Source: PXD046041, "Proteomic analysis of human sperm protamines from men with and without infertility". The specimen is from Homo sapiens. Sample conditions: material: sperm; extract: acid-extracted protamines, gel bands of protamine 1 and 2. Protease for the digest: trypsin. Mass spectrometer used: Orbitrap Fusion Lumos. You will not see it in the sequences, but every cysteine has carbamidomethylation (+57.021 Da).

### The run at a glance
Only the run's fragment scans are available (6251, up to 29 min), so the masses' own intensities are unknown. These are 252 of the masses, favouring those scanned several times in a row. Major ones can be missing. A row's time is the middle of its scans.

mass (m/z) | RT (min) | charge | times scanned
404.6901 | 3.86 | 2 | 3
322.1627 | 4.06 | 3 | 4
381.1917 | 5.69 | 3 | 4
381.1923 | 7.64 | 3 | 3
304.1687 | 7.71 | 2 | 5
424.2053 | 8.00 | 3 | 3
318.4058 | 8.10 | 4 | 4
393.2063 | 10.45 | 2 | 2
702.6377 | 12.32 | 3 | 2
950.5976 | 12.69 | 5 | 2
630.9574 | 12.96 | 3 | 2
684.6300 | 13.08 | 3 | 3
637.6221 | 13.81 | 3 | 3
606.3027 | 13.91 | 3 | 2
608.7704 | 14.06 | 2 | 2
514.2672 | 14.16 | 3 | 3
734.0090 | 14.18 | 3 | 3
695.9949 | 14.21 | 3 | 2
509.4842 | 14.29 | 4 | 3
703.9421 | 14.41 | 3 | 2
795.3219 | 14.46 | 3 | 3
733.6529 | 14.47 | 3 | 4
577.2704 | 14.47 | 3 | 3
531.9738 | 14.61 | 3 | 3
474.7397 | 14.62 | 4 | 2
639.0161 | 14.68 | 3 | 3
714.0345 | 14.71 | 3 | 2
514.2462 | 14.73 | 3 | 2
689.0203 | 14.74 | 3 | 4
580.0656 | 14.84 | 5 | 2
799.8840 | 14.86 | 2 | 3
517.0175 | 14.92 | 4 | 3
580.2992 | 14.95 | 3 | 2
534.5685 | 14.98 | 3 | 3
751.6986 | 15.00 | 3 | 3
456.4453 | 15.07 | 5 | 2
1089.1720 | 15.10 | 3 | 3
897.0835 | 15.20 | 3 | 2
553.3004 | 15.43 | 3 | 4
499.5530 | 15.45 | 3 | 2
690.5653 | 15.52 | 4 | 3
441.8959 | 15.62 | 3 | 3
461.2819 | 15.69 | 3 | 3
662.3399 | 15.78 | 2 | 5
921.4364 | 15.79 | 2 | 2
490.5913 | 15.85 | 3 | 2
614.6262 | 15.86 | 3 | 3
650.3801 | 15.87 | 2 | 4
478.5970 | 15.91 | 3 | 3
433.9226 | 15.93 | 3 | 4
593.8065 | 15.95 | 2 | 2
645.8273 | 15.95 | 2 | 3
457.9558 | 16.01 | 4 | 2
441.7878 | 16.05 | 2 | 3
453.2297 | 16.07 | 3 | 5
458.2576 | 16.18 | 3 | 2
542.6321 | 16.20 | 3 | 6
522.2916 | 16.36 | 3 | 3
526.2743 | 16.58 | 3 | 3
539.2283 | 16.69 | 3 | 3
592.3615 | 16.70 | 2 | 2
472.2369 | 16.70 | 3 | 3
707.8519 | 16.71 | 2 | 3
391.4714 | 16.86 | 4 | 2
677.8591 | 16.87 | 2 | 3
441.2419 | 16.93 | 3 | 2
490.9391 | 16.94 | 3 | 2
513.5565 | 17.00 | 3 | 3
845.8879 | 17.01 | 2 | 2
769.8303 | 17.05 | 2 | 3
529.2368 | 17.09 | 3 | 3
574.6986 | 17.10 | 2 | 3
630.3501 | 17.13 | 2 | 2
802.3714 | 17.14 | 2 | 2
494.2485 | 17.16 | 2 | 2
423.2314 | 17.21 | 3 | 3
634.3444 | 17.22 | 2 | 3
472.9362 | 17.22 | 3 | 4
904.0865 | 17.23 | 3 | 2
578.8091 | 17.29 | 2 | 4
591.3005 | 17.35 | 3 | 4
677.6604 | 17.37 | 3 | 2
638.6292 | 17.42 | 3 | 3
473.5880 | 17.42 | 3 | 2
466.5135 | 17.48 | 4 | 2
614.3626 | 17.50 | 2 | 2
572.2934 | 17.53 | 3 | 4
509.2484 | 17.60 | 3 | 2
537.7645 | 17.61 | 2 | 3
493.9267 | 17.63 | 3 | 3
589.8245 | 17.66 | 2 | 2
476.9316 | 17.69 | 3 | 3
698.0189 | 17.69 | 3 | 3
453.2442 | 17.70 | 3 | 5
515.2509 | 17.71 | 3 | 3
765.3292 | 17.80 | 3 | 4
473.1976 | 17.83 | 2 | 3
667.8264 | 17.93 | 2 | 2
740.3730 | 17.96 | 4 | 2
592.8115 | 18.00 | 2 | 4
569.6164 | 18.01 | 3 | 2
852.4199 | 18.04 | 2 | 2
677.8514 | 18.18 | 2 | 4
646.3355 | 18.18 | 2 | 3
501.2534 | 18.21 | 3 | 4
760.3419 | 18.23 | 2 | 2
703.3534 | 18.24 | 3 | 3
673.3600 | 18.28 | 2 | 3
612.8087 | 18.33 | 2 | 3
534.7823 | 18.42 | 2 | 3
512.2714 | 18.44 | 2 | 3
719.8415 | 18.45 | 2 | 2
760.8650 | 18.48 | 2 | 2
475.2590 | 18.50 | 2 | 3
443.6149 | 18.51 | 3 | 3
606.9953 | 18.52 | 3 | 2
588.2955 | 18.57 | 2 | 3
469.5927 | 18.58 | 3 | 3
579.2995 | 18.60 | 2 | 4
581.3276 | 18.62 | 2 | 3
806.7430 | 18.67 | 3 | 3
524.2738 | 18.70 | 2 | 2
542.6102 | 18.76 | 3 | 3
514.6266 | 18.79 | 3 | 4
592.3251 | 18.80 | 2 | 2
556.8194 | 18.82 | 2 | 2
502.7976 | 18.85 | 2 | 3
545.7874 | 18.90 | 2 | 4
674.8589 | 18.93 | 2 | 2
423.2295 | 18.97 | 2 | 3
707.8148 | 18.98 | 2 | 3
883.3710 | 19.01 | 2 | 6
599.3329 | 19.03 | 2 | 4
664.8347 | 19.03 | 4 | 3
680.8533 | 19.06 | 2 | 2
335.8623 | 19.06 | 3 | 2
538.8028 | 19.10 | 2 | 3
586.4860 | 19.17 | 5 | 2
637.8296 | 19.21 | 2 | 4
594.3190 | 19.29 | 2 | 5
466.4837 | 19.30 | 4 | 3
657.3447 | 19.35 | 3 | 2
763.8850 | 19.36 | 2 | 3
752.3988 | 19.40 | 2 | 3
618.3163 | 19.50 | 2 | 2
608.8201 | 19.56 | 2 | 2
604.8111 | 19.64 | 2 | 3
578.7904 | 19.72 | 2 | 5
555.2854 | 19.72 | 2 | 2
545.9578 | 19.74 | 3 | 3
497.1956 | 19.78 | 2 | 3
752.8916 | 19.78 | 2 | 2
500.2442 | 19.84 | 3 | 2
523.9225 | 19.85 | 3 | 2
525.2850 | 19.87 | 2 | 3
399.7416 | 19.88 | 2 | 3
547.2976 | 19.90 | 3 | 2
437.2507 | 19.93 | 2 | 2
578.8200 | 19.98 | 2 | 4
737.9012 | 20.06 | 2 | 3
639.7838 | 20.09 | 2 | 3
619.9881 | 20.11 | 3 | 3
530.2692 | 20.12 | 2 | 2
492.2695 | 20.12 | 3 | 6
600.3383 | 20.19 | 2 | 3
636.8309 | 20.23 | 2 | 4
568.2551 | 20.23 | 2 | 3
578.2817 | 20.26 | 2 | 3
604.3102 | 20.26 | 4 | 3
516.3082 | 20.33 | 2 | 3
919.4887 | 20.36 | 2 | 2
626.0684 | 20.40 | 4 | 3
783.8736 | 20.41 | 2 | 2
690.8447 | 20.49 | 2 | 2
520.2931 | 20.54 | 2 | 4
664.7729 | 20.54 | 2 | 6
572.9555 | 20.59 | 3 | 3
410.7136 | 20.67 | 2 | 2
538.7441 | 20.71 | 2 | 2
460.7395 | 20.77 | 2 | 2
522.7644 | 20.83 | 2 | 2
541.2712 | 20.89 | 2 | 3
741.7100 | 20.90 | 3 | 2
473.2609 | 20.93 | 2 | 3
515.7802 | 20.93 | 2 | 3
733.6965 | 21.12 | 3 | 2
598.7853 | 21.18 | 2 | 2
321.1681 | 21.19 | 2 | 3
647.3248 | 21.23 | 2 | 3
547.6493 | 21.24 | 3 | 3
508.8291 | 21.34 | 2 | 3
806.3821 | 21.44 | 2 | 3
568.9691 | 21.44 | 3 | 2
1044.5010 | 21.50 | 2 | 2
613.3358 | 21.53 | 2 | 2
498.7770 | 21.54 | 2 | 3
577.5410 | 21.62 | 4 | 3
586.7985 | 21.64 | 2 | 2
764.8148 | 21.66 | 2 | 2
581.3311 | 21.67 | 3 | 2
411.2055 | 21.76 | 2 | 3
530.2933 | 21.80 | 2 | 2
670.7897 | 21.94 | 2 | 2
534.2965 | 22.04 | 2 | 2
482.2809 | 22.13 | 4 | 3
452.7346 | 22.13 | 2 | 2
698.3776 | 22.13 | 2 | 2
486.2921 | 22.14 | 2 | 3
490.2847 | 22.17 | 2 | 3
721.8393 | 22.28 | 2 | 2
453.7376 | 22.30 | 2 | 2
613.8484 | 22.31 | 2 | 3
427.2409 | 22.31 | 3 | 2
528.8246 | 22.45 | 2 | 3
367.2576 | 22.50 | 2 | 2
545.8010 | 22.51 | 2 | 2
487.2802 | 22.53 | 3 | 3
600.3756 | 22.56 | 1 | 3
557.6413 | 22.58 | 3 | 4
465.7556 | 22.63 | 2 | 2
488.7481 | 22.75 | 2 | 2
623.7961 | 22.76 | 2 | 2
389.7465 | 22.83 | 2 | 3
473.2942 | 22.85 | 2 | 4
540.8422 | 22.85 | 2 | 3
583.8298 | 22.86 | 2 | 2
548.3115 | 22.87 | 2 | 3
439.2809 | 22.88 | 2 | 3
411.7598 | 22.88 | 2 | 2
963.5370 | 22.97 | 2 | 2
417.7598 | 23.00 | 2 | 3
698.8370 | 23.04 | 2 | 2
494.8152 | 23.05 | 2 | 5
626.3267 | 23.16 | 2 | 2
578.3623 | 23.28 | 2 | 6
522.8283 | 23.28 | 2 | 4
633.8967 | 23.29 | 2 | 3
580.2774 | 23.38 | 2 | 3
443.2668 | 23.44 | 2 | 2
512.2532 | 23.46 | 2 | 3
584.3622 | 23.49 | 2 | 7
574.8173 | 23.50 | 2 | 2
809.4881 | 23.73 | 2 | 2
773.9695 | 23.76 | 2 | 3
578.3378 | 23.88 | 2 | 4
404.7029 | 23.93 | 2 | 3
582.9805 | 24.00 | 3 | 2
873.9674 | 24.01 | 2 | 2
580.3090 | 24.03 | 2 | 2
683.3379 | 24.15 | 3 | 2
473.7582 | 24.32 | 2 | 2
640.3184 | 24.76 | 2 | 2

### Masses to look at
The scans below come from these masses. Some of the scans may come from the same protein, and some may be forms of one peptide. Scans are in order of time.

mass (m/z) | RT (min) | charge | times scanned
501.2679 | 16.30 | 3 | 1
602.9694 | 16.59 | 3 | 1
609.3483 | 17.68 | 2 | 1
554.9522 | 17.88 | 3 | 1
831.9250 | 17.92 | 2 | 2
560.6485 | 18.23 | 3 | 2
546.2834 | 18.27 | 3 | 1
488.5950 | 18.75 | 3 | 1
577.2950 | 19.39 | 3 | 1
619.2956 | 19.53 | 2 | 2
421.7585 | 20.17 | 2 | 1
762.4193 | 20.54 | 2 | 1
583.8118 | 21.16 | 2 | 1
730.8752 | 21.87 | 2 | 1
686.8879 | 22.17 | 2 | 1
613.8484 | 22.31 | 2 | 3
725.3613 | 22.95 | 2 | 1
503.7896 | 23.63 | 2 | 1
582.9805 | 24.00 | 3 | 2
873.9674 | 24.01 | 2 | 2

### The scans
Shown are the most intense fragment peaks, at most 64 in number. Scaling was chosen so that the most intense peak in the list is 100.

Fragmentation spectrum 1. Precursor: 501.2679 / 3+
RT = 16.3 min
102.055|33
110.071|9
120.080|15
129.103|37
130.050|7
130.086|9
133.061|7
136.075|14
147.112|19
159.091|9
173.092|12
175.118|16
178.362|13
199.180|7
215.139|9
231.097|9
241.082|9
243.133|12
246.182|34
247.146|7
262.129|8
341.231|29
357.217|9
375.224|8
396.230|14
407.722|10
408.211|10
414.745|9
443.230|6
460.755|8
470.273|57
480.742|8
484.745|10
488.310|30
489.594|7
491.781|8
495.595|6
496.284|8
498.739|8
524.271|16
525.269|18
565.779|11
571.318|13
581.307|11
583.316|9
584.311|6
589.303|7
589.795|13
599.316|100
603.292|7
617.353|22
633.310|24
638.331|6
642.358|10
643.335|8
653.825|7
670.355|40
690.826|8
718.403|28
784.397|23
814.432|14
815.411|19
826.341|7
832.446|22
Top hit: RALEEANTELEVK
Conf.: 99%
Alternatives: none
Peak annotations:
ion	m/z
y_1+ +K	147.112
y_2+ +V	246.182
y_3+ +E	375.224
y_4+ +L	488.310
y_5+ +E	617.353
y_6+ +T	718.403
y_7+ +N	832.446
b_3+ +RAL	341.231
b_4+ +E	470.273
b_5+ +E	599.316
b_6+ +A	670.355
b_7+ +N	784.397
b_8++ +T	443.230
y_1-H2O+	129.103
y_1-NH3+	130.086
y_3-H2O+	357.217
y_7-H2O+	814.432
y_7-NH3+	815.411
y_7-H2O++	407.722
y_7-NH3++	408.211
b_5-H2O+	581.307
b_9-H2O++	498.739
a_5+	571.318
a_6+	642.358
parent-NH3+++	495.595
LE-CO internal	215.139
TE internal	231.097
LE internal	243.133
imm. E	102.055

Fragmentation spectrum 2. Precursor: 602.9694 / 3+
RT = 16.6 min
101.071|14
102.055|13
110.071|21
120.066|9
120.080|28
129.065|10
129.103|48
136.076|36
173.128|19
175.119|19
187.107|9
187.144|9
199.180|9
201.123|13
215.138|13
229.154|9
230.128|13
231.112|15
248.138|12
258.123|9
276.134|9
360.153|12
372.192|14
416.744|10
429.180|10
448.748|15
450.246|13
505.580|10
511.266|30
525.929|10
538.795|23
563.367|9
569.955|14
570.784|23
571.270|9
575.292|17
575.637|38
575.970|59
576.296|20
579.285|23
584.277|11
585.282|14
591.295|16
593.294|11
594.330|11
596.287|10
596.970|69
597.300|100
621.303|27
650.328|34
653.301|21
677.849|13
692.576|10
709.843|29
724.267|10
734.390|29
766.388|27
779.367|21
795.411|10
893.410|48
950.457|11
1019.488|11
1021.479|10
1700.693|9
Top hit: QFLLM[Oxidation]HKNEAEFQR
Conf.: 99%
Alternatives: none
Peak annotations:
ion	m/z
y_1+ +R	175.119
y_3+ +FQ	450.246
y_4+ +E	579.285
y_5+ +A	650.328
y_6+ +E	779.367
y_7+ +N	893.410
y_10++ +M[Oxidation]HK	653.301
y_11++ +L	709.843
y_12++ +L	766.388
b_2+ +QF	276.134
y_9-NH3++	571.270
y_10-CH4SO++	621.303
y_11-CH4SO++	677.849
y_12-CH4SO++	734.390
b_2-H2O+	258.123
b_3-NH3+	372.192
b_7-H2O++	448.748
b_9-NH3++	570.784
a_1+	101.071
a_2+	248.138
parent-H2O+++	596.970
parent-NH3+++	597.300
LLM[Oxidation]H internal	511.266
imm. E	102.055
imm. H	110.071
imm. F	120.080

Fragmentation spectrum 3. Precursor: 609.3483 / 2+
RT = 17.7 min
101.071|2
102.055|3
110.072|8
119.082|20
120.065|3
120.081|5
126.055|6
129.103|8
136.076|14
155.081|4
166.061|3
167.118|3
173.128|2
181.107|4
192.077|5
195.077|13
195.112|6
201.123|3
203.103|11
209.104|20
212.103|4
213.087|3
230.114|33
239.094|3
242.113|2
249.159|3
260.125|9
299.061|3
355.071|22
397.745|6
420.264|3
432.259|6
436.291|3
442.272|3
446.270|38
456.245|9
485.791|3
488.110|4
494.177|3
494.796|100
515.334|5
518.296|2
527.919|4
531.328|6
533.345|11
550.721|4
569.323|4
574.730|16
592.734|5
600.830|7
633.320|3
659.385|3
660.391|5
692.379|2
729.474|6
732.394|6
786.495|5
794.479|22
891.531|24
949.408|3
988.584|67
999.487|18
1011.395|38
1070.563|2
Top hit: TQPPPKLPVGPS
Conf.: 99%
Alternatives: none
Peak annotations:
ion	m/z
y_2+ +PS	203.103
y_3+ +G	260.125
y_5+ +PV	456.245
y_8+ +PKL	794.479
y_8++	397.745
y_9+ +P	891.531
y_9++	446.270
y_10+ +P	988.584
y_10++	494.796
b_2+ +TQ	230.114
y_3-H2O+	242.113
y_10-H2O++	485.791
b_2-H2O+	212.103
b_2-NH3+	213.087
parent-NH3++	600.830
GP internal	155.081
PP-CO internal	167.118
PP internal	195.112
PPPK internal	420.264
PPKL internal	436.291
PPPKL internal	533.345
imm. Q	101.071

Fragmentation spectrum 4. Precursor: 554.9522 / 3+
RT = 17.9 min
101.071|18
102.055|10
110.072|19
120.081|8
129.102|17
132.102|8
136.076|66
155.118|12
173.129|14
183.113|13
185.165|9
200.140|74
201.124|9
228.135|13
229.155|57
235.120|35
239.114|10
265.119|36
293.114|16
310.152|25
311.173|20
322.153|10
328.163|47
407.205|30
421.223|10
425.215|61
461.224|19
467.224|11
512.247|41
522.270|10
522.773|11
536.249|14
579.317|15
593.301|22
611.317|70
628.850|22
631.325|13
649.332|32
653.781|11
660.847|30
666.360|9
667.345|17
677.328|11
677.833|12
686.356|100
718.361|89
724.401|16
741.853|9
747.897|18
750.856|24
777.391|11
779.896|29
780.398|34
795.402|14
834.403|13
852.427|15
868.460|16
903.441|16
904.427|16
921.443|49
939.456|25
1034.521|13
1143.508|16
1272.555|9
Top hit: ESIHSIQGSIVSPHTA
Conf.: 99%
Alternatives: none
Peak annotations:
ion	m/z
y_3+ +HTA	328.163
y_4+ +P	425.215
y_5+ +S	512.247
y_6+ +V	611.317
y_7+ +I	724.401
y_9+ +GS	868.460
b_4+	467.224
b_6+ +SI	667.345
b_7+ +Q	795.402
b_8+ +G	852.427
b_9+ +S	939.456
y_3-H2O+	310.152
y_4-H2O+	407.205
y_6-H2O+	593.301
b_5-H2O+	536.249
b_6-H2O+	649.332
b_7-H2O+	777.391
b_9-H2O+	921.443
b_9-H2O++	461.224
b_10-H2O+	1034.521
a_1+	102.055
SPH internal	322.153
VSPH internal	421.223
imm. Q	101.071
imm. H	110.072

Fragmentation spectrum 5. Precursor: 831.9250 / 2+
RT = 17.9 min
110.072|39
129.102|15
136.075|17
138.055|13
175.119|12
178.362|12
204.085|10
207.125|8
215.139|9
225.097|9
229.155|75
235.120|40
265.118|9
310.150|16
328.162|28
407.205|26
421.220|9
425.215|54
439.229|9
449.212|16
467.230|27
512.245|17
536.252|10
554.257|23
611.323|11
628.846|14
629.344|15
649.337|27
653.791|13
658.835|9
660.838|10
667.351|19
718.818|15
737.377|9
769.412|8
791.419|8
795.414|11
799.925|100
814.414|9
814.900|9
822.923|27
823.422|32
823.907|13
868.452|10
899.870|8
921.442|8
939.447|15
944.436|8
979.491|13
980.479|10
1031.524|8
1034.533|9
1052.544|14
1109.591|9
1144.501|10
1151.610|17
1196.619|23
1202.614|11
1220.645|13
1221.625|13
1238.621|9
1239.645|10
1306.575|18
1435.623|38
Same neutral mass as scan 4, at another charge and at about the same time. The peaks in common include scan 4's b_6+, b_7+, b_9+, y_3+, y_4+, y_5+, y_6+ and y_9+.
Top hit: ESIHSIQGSIVSPHTA
Conf.: 99%
Alternatives: none
Peak annotations:
ion	m/z
y_3+ +HTA	328.162
y_4+ +P	425.215
y_5+ +S	512.245
y_6+ +V	611.323
y_9+ +GSI	868.452
y_11+ +IQ	1109.591
y_12+ +S	1196.619
b_4+	467.230
b_5+ +S	554.257
b_6+ +I	667.351
b_7+ +Q	795.414
b_9+ +GS	939.447
b_10+ +I	1052.544
b_11+ +V	1151.610
b_12+ +S	1238.621
y_3-H2O+	310.150
y_4-H2O+	407.205
y_10-NH3+	979.491
y_13-NH3++	658.835
b_4-H2O+	449.212
b_5-H2O+	536.252
b_6-H2O+	649.337
b_9-H2O+	921.442
b_10-H2O+	1034.533
b_12-H2O+	1220.645
b_12-NH3+	1221.625
a_4+	439.229
parent-H2O++	822.923
parent-NH3++	823.422
PH-CO internal	207.125
HS internal	225.097
PH internal	235.120
VSPH internal	421.220
imm. H	110.072

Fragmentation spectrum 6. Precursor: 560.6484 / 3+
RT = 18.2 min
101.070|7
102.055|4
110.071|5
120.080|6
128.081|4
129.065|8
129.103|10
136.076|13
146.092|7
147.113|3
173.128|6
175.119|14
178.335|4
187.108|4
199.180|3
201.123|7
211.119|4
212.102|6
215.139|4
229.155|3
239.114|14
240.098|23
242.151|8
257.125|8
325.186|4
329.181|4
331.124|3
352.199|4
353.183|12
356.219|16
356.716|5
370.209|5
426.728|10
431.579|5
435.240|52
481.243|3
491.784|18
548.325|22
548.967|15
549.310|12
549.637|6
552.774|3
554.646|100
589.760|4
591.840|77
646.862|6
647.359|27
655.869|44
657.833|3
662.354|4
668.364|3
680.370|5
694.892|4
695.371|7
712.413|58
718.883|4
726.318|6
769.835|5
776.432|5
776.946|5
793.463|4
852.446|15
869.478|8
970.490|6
Top hit: QQLQSLIPNNNVRR
Conf.: 99%
Alternatives: none
Peak annotations:
ion	m/z
y_1+ +R	175.119
y_7+	869.478
y_7++	435.240
y_8++ +I	491.784
y_9++ +L	548.325
y_10++ +S	591.840
y_11++ +Q	655.869
y_12++ +L	712.413
b_2+ +QQ	257.125
b_3+ +L	370.209
y_7-NH3+	852.446
y_7-NH3++	426.728
y_11-H2O++	646.862
y_11-NH3++	647.359
b_2-H2O+	239.114
b_2-NH3+	240.098
b_3-H2O+	352.199
b_3-NH3+	353.183
b_4-NH3+	481.243
b_6-H2O+	680.370
b_7-H2O+	793.463
a_1+	101.070
parent-H2O+++	554.646
SL-CO internal	173.128
SL internal	201.123
PN internal	212.102
QL internal	242.151
IPN internal	325.186
LQS internal	329.181

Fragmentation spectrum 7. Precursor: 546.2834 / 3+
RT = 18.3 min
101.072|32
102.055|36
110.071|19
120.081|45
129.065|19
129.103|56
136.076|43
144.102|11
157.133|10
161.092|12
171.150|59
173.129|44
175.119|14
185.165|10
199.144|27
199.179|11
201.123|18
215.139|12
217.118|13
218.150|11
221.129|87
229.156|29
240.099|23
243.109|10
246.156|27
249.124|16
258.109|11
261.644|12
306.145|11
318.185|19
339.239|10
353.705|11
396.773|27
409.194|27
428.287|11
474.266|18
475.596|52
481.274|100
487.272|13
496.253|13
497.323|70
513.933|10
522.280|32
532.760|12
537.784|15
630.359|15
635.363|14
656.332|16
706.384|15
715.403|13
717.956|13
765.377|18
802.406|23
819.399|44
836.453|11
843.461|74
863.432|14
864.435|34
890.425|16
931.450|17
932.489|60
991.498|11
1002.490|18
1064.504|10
Top hit: RDHLLAEGDGVLDAR
Conf.: 99%
Alternatives: none
Peak annotations:
ion	m/z
y_1+ +R	175.119
y_2+ +A	246.156
y_4+ +LD	474.266
y_6+ +GV	630.359
y_8+ +GD	802.406
y_9+ +E	931.450
y_10+ +A	1002.490
b_3+ +RDH	409.194
b_4+ +L	522.280
b_4++	261.644
b_5+ +L	635.363
b_5++	318.185
b_6++ +A	353.705
b_10+	1064.504
b_10++	532.760
imm. E	102.055
imm. H	110.071

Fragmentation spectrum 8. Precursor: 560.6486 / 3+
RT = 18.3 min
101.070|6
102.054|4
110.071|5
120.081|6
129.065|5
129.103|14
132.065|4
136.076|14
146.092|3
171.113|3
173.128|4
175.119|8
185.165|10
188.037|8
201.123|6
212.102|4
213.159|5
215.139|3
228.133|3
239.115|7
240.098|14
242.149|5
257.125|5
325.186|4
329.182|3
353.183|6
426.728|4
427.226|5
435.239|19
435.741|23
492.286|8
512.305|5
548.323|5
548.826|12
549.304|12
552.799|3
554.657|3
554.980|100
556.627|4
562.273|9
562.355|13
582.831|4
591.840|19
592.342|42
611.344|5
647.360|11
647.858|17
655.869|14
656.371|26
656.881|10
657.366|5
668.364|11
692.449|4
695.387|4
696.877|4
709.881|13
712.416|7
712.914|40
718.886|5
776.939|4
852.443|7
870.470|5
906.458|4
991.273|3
Same precursor as scan 6 and at about the same time. Recurring here: that scan's b_2+, y_1+, y_7++, y_9++, y_10++, y_11++ and y_12++.
Top hit: QQLQSLIPNNNVRR
Conf.: 90%
Alternatives: none
Peak annotations:
ion	m/z
y_1+ +R	175.119
y_7++	435.239
y_9++ +LI	548.323
y_10++ +S	591.840
y_11++ +Q	655.869
y_12++ +L	712.416
b_2+ +QQ	257.125
y_7-NH3+	852.443
y_7-NH3++	426.728
y_10-H2O++	582.831
y_11-NH3++	647.360
b_2-H2O+	239.115
b_2-NH3+	240.098
b_3-NH3+	353.183
a_1+	101.070
IPN internal	325.186
LQS internal	329.182
y_7-NH3++ isotope	427.226
y_11-NH3++ isotope	647.858

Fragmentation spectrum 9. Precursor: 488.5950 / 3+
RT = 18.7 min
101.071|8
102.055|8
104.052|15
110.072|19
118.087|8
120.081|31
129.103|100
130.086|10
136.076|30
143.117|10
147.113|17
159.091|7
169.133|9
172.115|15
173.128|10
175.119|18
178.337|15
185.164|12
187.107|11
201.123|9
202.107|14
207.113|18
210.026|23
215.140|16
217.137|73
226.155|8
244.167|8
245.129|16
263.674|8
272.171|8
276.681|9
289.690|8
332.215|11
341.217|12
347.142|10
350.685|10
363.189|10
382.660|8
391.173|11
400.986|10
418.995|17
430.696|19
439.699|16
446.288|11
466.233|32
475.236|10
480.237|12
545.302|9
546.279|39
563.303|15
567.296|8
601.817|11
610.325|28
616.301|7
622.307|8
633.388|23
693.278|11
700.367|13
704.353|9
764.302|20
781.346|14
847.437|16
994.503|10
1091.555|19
Top hit: MIKPFFHSLSEK
Conf.: 99%
Alternatives: none
Peak annotations:
ion	m/z
y_1+ +K	147.113
y_3+ +SE	363.189
y_5+ +SL	563.303
y_6+ +H	700.367
y_6++	350.685
y_7+ +F	847.437
y_8+ +F	994.503
y_9+ +P	1091.555
y_9++	546.279
y_10++ +K	610.325
b_2+ +MI	245.129
y_1-H2O+	129.103
y_1-NH3+	130.086
y_5-H2O+	545.302
y_10-NH3++	601.817
a_2+	217.137
imm. E	102.055
imm. M	104.052
imm. H	110.072
imm. F	120.081

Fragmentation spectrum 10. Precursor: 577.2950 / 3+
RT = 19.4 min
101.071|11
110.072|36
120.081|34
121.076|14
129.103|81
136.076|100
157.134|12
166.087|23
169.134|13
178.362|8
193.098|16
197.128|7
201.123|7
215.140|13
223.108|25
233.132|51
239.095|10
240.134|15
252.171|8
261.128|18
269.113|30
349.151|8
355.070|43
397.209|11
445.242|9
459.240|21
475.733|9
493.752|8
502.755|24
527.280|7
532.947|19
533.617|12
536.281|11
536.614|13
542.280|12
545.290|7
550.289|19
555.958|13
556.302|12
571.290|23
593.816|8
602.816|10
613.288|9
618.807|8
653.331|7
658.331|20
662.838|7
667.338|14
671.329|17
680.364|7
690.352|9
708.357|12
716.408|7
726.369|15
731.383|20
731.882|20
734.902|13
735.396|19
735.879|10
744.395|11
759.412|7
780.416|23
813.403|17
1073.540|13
Top hit: M[Oxidation]IKPFFHSLSEKYS
Conf.: 90%
Alternatives: none
Peak annotations:
ion	m/z
y_2+ +YS	269.113
y_3+ +K	397.209
y_5+ +SE	613.288
y_6+ +L	726.369
y_7+ +S	813.403
y_8++ +H	475.733
y_11++ +PFF	671.329
b_2+ +M[Oxidation]I	261.128
b_6+	780.416
b_7++ +H	459.240
b_8++ +S	502.755
b_10++ +LS	602.816
b_11++ +E	667.338
b_12++ +K	731.383
y_6-H2O+	708.357
b_2-CH4SO+	197.128
b_8-H2O++	493.752
b_9-H2O++	550.289
b_11-H2O++	658.331
a_2+	233.132
parent-CH4SO+++	555.958
parent-H2O+++	571.290
SL internal	201.123
imm. H	110.072
imm. F	120.081
imm. Y	136.076
b_12++ isotope	731.882

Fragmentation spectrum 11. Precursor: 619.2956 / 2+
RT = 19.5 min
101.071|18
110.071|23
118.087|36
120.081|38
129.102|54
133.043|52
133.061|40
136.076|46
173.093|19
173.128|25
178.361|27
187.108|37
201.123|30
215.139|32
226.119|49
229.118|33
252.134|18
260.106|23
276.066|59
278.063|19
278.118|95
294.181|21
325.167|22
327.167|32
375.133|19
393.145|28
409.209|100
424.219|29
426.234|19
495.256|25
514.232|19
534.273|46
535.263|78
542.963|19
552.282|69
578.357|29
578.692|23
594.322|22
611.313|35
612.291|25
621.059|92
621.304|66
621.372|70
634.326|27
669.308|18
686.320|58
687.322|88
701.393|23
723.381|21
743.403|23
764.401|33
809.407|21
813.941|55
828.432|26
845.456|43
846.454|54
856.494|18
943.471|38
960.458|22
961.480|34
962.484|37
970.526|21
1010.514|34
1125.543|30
Top hit: QPTPQPPVDCV
Conf.: 99%
Alternatives: none
Peak annotations:
ion	m/z
y_1+ +V	118.087
y_2+ +C	278.118
y_3+ +D	393.145
y_6+ +PPV	686.320
b_2+ +QP	226.119
b_3+ +T	327.167
b_4+ +P	424.219
b_5+ +Q	552.282
b_8+ +PPV	845.456
y_2-H2O+	260.106
y_3-H2O+	375.133
b_5-H2O+	534.273
b_8-NH3+	828.432
a_1+	101.071
PPV internal	294.181
PPVD internal	409.209
imm. C(cam)	133.043

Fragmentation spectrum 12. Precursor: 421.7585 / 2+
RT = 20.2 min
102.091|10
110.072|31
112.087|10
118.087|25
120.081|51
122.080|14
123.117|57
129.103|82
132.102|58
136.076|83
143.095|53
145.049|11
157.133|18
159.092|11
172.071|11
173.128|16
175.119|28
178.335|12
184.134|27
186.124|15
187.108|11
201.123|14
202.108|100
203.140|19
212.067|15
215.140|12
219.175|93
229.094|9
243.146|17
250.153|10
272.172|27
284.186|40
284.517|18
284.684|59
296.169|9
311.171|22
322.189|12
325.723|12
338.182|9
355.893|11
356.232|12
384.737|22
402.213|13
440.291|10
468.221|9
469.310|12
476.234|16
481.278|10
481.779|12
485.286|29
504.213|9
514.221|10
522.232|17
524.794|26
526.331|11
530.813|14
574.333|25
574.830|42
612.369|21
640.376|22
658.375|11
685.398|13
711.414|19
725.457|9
Top hit: GKGILGNAI
Conf.: 90%
Alternatives: none
Peak annotations:
ion	m/z
y_1+ +I	132.102
y_2+ +A	203.140
b_2+ +GK	186.124
b_3+ +G	243.146
b_4+ +I	356.232
b_5+ +L	469.310
b_6+ +G	526.331
b_7+ +N	640.376
b_8+ +A	711.414
y_8-NH3++	384.737

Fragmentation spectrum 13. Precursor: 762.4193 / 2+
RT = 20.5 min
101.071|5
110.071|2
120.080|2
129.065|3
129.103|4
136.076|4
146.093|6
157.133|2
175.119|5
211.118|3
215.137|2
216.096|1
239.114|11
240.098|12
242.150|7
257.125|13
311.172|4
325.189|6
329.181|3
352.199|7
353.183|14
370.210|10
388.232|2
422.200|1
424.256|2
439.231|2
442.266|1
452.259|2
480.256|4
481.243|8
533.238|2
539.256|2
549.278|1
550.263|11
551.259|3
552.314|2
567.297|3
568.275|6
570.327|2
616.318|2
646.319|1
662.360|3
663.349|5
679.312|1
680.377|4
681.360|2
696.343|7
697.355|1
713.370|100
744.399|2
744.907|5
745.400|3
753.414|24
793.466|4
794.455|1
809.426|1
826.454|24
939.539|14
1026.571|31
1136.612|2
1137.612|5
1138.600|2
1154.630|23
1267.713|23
Compared with scan 6, the neutral mass is about 156.10 Da lighter. Shared peaks include that scan's b_2+, b_3+ and y_1+. Moved by the same mass: scan 6's y_7+ to 713.370 (y_6+ here).
Top hit: QQLQSLIPNNNVR
Conf.: 99%
Alternatives: none
Peak annotations:
ion	m/z
y_1+ +R	175.119
y_3+ +NV	388.232
y_5+ +NN	616.318
y_6+ +P	713.370
y_7+ +I	826.454
y_8+ +L	939.539
y_9+ +S	1026.571
y_10+ +Q	1154.630
y_11+ +L	1267.713
b_2+ +QQ	257.125
b_3+ +L	370.210
b_10+	1136.612
y_6-NH3+	696.343
y_7-NH3+	809.426
y_10-NH3+	1137.612
b_2-H2O+	239.114
b_2-NH3+	240.098
b_3-H2O+	352.199
b_3-NH3+	353.183
b_4-H2O+	480.256
b_4-NH3+	481.243
b_5-NH3+	568.275
b_6-H2O+	680.377
b_6-NH3+	681.360
a_1+	101.071
parent-H2O++	753.414
QS internal	216.096
QL internal	242.150
LQS-H2O internal	311.172
IPN internal	325.189
LQS internal	329.181
IPNN internal	439.231
LQSL internal	442.266
PNNNV internal	539.256

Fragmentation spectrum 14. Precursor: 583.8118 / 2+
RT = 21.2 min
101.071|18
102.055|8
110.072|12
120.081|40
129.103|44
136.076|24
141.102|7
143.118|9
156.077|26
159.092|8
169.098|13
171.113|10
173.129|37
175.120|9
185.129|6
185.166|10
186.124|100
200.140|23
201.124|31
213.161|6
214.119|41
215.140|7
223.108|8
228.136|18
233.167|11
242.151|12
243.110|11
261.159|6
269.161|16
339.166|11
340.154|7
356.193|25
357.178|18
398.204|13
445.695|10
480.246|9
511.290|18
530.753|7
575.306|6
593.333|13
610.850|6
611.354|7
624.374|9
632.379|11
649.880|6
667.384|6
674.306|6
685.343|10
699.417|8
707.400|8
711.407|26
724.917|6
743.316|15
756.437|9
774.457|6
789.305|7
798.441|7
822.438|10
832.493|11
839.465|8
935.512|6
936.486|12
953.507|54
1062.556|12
Top hit: NVNQSLLELH
Conf.: 99%
Alternatives: none
Peak annotations:
ion	m/z
y_1+ +H	156.077
y_2+ +L	269.161
y_3+ +E	398.204
y_4+ +L	511.290
y_5+ +L	624.374
y_6+ +S	711.407
y_7+ +Q	839.465
y_8+ +N	953.507
b_2+ +NV	214.119
y_7-NH3+	822.438
y_8-NH3+	936.486
a_2+	186.124
parent-NH3++	575.306
imm. Q	101.071
imm. E	102.055
imm. H	110.072

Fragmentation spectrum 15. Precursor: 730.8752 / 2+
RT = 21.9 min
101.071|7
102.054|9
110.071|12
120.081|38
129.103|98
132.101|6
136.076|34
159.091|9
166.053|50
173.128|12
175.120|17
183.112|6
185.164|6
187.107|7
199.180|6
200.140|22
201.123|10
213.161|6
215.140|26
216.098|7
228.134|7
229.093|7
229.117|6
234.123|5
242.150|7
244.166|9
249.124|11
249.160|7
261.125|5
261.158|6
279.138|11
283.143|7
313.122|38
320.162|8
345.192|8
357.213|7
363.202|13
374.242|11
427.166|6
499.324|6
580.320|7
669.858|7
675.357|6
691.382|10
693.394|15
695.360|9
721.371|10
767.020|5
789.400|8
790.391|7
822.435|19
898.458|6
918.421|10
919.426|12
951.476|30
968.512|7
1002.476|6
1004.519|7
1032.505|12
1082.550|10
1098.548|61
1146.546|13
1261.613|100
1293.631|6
Top hit: AKYFEELELYR
Conf.: 99%
Alternatives: none
Peak annotations:
ion	m/z
y_1+ +R	175.120
y_4+ +ELY	580.320
y_5+ +L	693.394
y_6+ +E	822.435
y_7+ +E	951.476
y_8+ +F	1098.548
y_9+ +Y	1261.613
y_10++ +K	695.360
b_2+ +AK	200.140
b_3+ +Y	363.202
b_5++ +FE	320.162
b_2-NH3+	183.112
b_3-H2O+	345.192
imm. E	102.054
imm. F	120.081
imm. Y	136.076

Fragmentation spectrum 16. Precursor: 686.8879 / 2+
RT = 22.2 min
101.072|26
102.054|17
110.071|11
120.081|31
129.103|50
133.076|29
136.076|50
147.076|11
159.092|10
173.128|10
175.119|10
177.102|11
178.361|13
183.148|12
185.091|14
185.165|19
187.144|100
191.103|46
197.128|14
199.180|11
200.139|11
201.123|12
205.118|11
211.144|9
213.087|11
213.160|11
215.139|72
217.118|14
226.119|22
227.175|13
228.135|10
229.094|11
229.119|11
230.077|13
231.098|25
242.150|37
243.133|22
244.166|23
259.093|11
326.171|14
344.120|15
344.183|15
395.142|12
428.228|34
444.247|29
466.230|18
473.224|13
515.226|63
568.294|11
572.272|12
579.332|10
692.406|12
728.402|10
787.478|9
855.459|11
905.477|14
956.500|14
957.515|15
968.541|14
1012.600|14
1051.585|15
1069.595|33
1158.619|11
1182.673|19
Top hit: TIEELQNKILTA
Conf.: 99%
Alternatives: none
Peak annotations:
ion	m/z
y_2+ +TA	191.103
y_7+	787.478
b_2+ +TI	215.139
b_3+ +E	344.183
b_4+ +E	473.224
b_8+	956.500
b_9+ +I	1069.595
b_10+ +L	1182.673
b_2-H2O+	197.128
b_3-H2O+	326.171
b_5-H2O+	568.294
b_9-H2O+	1051.585
a_2+	187.144
imm. Q	101.072
imm. E	102.054

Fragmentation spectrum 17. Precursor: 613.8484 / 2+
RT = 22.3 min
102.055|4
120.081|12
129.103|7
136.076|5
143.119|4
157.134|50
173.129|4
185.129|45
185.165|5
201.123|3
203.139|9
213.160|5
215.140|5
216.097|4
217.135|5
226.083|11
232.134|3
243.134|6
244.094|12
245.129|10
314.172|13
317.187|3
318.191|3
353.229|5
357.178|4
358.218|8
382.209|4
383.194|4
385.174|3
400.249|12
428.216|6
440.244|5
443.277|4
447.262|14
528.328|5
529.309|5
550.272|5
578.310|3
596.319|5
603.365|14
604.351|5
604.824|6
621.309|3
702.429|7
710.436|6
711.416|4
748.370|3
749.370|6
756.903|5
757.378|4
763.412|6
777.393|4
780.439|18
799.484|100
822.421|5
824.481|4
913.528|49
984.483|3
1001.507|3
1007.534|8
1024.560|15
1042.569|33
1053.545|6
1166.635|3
Top hit: ALENPVRPFLA
Conf.: 99%
Alternatives: none
Peak annotations:
ion	m/z
y_2+ +LA	203.139
y_4+ +PF	447.262
y_5+ +R	603.365
y_6+ +V	702.429
y_7+ +P	799.484
y_7++	400.249
y_8+ +N	913.528
y_9+ +E	1042.569
b_2+ +AL	185.129
b_3+ +E	314.172
b_4+ +N	428.216
b_7+ +PVR	780.439
b_9+ +PF	1024.560
b_7-NH3+	763.412
b_7-NH3++	382.209
b_9-NH3+	1007.534
a_2+	157.134
LE-CO internal	215.140
EN-CO internal	216.097
PF-CO internal	217.135
EN-H2O internal	226.083
LE internal	243.134
EN internal	244.094
PF internal	245.129
PVR internal	353.229
LEN internal	357.178
PVRPFL internal	710.436
imm. E	102.055
imm. F	120.081

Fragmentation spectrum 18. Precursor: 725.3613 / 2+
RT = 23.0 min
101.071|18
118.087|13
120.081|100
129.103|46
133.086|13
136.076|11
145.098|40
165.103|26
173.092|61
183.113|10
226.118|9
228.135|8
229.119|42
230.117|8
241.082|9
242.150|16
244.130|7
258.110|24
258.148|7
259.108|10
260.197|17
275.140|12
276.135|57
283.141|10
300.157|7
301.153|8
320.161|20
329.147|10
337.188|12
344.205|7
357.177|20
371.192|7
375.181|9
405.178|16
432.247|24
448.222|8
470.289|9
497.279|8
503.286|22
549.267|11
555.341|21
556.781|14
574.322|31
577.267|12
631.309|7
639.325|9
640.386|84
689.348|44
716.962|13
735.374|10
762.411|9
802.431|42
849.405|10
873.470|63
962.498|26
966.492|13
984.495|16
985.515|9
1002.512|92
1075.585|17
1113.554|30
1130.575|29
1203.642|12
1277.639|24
Top hit: TAFQEALDAAGDKL
Conf.: 99%
Alternatives: none
Peak annotations:
ion	m/z
y_2+ +KL	260.197
y_4+ +GD	432.247
y_5+ +A	503.286
y_6+ +A	574.322
y_7+ +D	689.348
y_8+ +L	802.431
y_9+ +A	873.470
y_10+ +E	1002.512
y_11+ +Q	1130.575
y_12+ +F	1277.639
y_12++	639.325
b_2+ +TA	173.092
b_3+ +F	320.161
b_4+ +Q	448.222
b_5+ +E	577.267
y_10-H2O+	984.495
y_11-NH3+	1113.554
y_11-H2O++	556.781
a_2+	145.098
a_5+	549.267
LD internal	229.119
DK internal	244.130
QE internal	258.110
FQ internal	276.135
ALD internal	300.157
GDK internal	301.153
QEA internal	329.147
ALDA internal	371.192
FQE internal	405.178
imm. Q	101.071
imm. F	120.081

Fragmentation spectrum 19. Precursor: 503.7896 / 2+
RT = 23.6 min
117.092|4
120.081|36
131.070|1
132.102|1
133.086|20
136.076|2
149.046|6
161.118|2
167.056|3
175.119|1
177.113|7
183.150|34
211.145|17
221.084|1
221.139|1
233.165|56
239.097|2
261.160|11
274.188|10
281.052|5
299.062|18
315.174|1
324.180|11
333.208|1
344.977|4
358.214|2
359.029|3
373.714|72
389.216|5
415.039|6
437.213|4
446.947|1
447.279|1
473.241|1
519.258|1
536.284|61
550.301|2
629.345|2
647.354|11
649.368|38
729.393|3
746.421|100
Top hit: FLPLFDRV
Conf.: 99%
Alternatives: none
Peak annotations:
ion	m/z
y_2+ +RV	274.188
y_3+ +D	389.216
y_4+ +F	536.284
y_5+ +L	649.368
y_6+ +P	746.421
y_6++	373.714
b_2+ +FL	261.160
b_3+ +P	358.214
y_4-NH3+	519.258
y_6-NH3+	729.393
a_2+	233.165
LP-CO internal	183.150
LP internal	211.145
PLFD internal	473.241
PLFDR internal	629.345
imm. F	120.081

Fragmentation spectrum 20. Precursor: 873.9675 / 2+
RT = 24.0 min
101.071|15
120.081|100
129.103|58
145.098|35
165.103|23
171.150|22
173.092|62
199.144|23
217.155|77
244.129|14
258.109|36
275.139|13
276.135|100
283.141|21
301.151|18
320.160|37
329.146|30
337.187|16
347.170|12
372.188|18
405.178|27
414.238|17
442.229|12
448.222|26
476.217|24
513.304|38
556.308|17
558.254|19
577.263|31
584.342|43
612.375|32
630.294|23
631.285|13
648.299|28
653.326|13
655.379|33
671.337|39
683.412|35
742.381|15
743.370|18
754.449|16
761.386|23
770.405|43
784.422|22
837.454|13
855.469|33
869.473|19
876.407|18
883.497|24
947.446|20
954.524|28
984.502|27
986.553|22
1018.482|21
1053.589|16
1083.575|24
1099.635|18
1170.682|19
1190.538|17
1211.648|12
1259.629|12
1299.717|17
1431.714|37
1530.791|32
Compared with scan 18, the neutral mass is about 297.21 Da heavier. Recurring here: scan 18's b_2+, b_3+, b_4+ and b_5+. Moved by the same mass: scan 18's y_7+ to 986.553 (y_10+ here), y_8+ to 1099.635 (y_11+ here), y_9+ to 1170.682 (y_12+ here), y_10+ to 1299.717 (y_13+ here).
Top hit: TAFQEALDAAGDKLVVV
Conf.: 99%
Alternatives: none
Peak annotations:
ion	m/z
y_2+ +VV	217.155
y_10+	986.553
y_11+ +L	1099.635
y_12+ +A	1170.682
y_13+ +E	1299.717
b_2+ +TA	173.092
b_3+ +F	320.160
b_4+ +Q	448.222
b_5+ +E	577.263
b_6+ +A	648.299
b_7+ +L	761.386
b_8+ +D	876.407
b_9+ +A	947.446
b_10+ +A	1018.482
b_12+ +GD	1190.538
b_14+ +KL	1431.714
b_15+ +V	1530.791
y_2-H2O+	199.144
b_6-H2O+	630.294
b_7-H2O+	743.370
a_2+	145.098
DAA internal	258.109
GDK internal	301.151
QEA internal	329.146
AFQ internal	347.170
AGDK internal	372.188
FQE internal	405.178
GDKL internal	414.238
QEAL internal	442.229
AFQE internal	476.217
imm. Q	101.071
imm. F	120.081

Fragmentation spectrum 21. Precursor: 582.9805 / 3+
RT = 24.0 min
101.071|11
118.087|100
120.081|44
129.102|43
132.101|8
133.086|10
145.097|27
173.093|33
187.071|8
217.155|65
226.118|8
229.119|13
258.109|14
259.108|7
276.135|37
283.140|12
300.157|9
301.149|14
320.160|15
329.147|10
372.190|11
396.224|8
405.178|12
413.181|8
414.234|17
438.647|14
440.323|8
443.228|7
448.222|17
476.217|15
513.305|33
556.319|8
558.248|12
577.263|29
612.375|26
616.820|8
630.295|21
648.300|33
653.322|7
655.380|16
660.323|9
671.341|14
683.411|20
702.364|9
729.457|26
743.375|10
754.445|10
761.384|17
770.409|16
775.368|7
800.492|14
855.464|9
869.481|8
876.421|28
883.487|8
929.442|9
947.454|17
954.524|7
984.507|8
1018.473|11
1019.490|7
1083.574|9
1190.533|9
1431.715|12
The same neutral mass as scan 20, in a different charge state and at about the same time. Shared peaks include that scan's b_6+, b_7+, b_8+, b_9+, b_10+, b_12+, b_14+ and y_2+.
Top hit: TAFQEALDAAGDKLVVV
Conf.: 99%
Alternatives: none
Peak annotations:
ion	m/z
y_1+ +V	118.087
y_2+ +V	217.155
y_7+	729.457
y_8+ +A	800.492
b_2+ +TA	173.093
b_3+ +F	320.160
b_4+ +Q	448.222
b_5+ +E	577.263
b_6+ +A	648.300
b_7+ +L	761.384
b_8+ +D	876.421
b_9+ +A	947.454
b_10+ +A	1018.473
b_12+ +GD	1190.533
b_14+ +KL	1431.715
b_6-H2O+	630.295
b_7-H2O+	743.375
b_9-H2O+	929.442
a_2+	145.097
DA internal	187.071
LD internal	229.119
QE internal	258.109
FQ internal	276.135
ALD internal	300.157
GDK internal	301.149
QEA internal	329.147
AGDK internal	372.190
FQE internal	405.178
GDKL internal	414.234
KLVV internal	440.323
AFQE internal	476.217
imm. Q	101.071
imm. F	120.081

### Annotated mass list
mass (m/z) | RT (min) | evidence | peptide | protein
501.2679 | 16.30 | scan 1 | RALEEANTELEVK | KRT17 (or a close relative), a contaminant
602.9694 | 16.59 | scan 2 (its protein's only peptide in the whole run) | QFLLM[Oxidation]HKNEAEFQR | BANF2 (rests on one peptide)
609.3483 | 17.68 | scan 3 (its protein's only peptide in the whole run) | TQPPPKLPVGPS | NDUFA7 (rests on one peptide)
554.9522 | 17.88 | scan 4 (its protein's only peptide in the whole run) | ESIHSIQGSIVSPHTA | CFAP276 (rests on one peptide)
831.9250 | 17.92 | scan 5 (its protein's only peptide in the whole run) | ESIHSIQGSIVSPHTA | CFAP276 (rests on one peptide)
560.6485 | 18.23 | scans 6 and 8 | QQLQSLIPNNNVRR | LRRC37A (or a close relative)
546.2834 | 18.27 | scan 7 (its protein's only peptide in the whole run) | RDHLLAEGDGVLDAR | PFN3 (rests on one peptide)
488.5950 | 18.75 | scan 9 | MIKPFFHSLSEK | TXN
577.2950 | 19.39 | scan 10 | M[Oxidation]IKPFFHSLSEKYS | TXN
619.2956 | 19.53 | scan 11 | QPTPQPPVDCV | LORICRIN
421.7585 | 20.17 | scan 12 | GKGILGNAI | GPX4
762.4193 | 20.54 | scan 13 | QQLQSLIPNNNVR | LRRC37A (or a close relative)
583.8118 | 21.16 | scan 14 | NVNQSLLELH | FTMT (or a close relative)
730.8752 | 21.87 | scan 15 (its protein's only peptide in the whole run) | AKYFEELELYR | HMGB4 (rests on one peptide)
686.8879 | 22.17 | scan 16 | TIEELQNKILTA | KRT17 (or a close relative), a contaminant
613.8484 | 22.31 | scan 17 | ALENPVRPFLA | PGK2
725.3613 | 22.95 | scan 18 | TAFQEALDAAGDKL | TXN
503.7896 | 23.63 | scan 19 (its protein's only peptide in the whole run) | FLPLFDRV | HSPE1 (rests on one peptide)
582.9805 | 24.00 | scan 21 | TAFQEALDAAGDKLVVV | TXN
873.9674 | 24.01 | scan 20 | TAFQEALDAAGDKLVVV | TXN

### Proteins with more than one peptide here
- Scans 1 and 16: 2 peptides of Keratin, type I cytoskeletal 17 (KRT17, Q04695), a common contaminant. These scans cover residues 103-115 and 137-148 of its 432 residues.
- Scans 6, 8 and 13: 2 peptides of Leucine-rich repeat-containing protein 37A (LRRC37A, A6NMS7). These scans cover residues 1479-1492 of its 1700 residues. Each could also come from a close relative.
- Scans 9, 10, 18, 20 and 21: 4 peptides of Thioredoxin (TXN, P10599). These scans cover residues 9-25 and 37-50 of its 105 residues.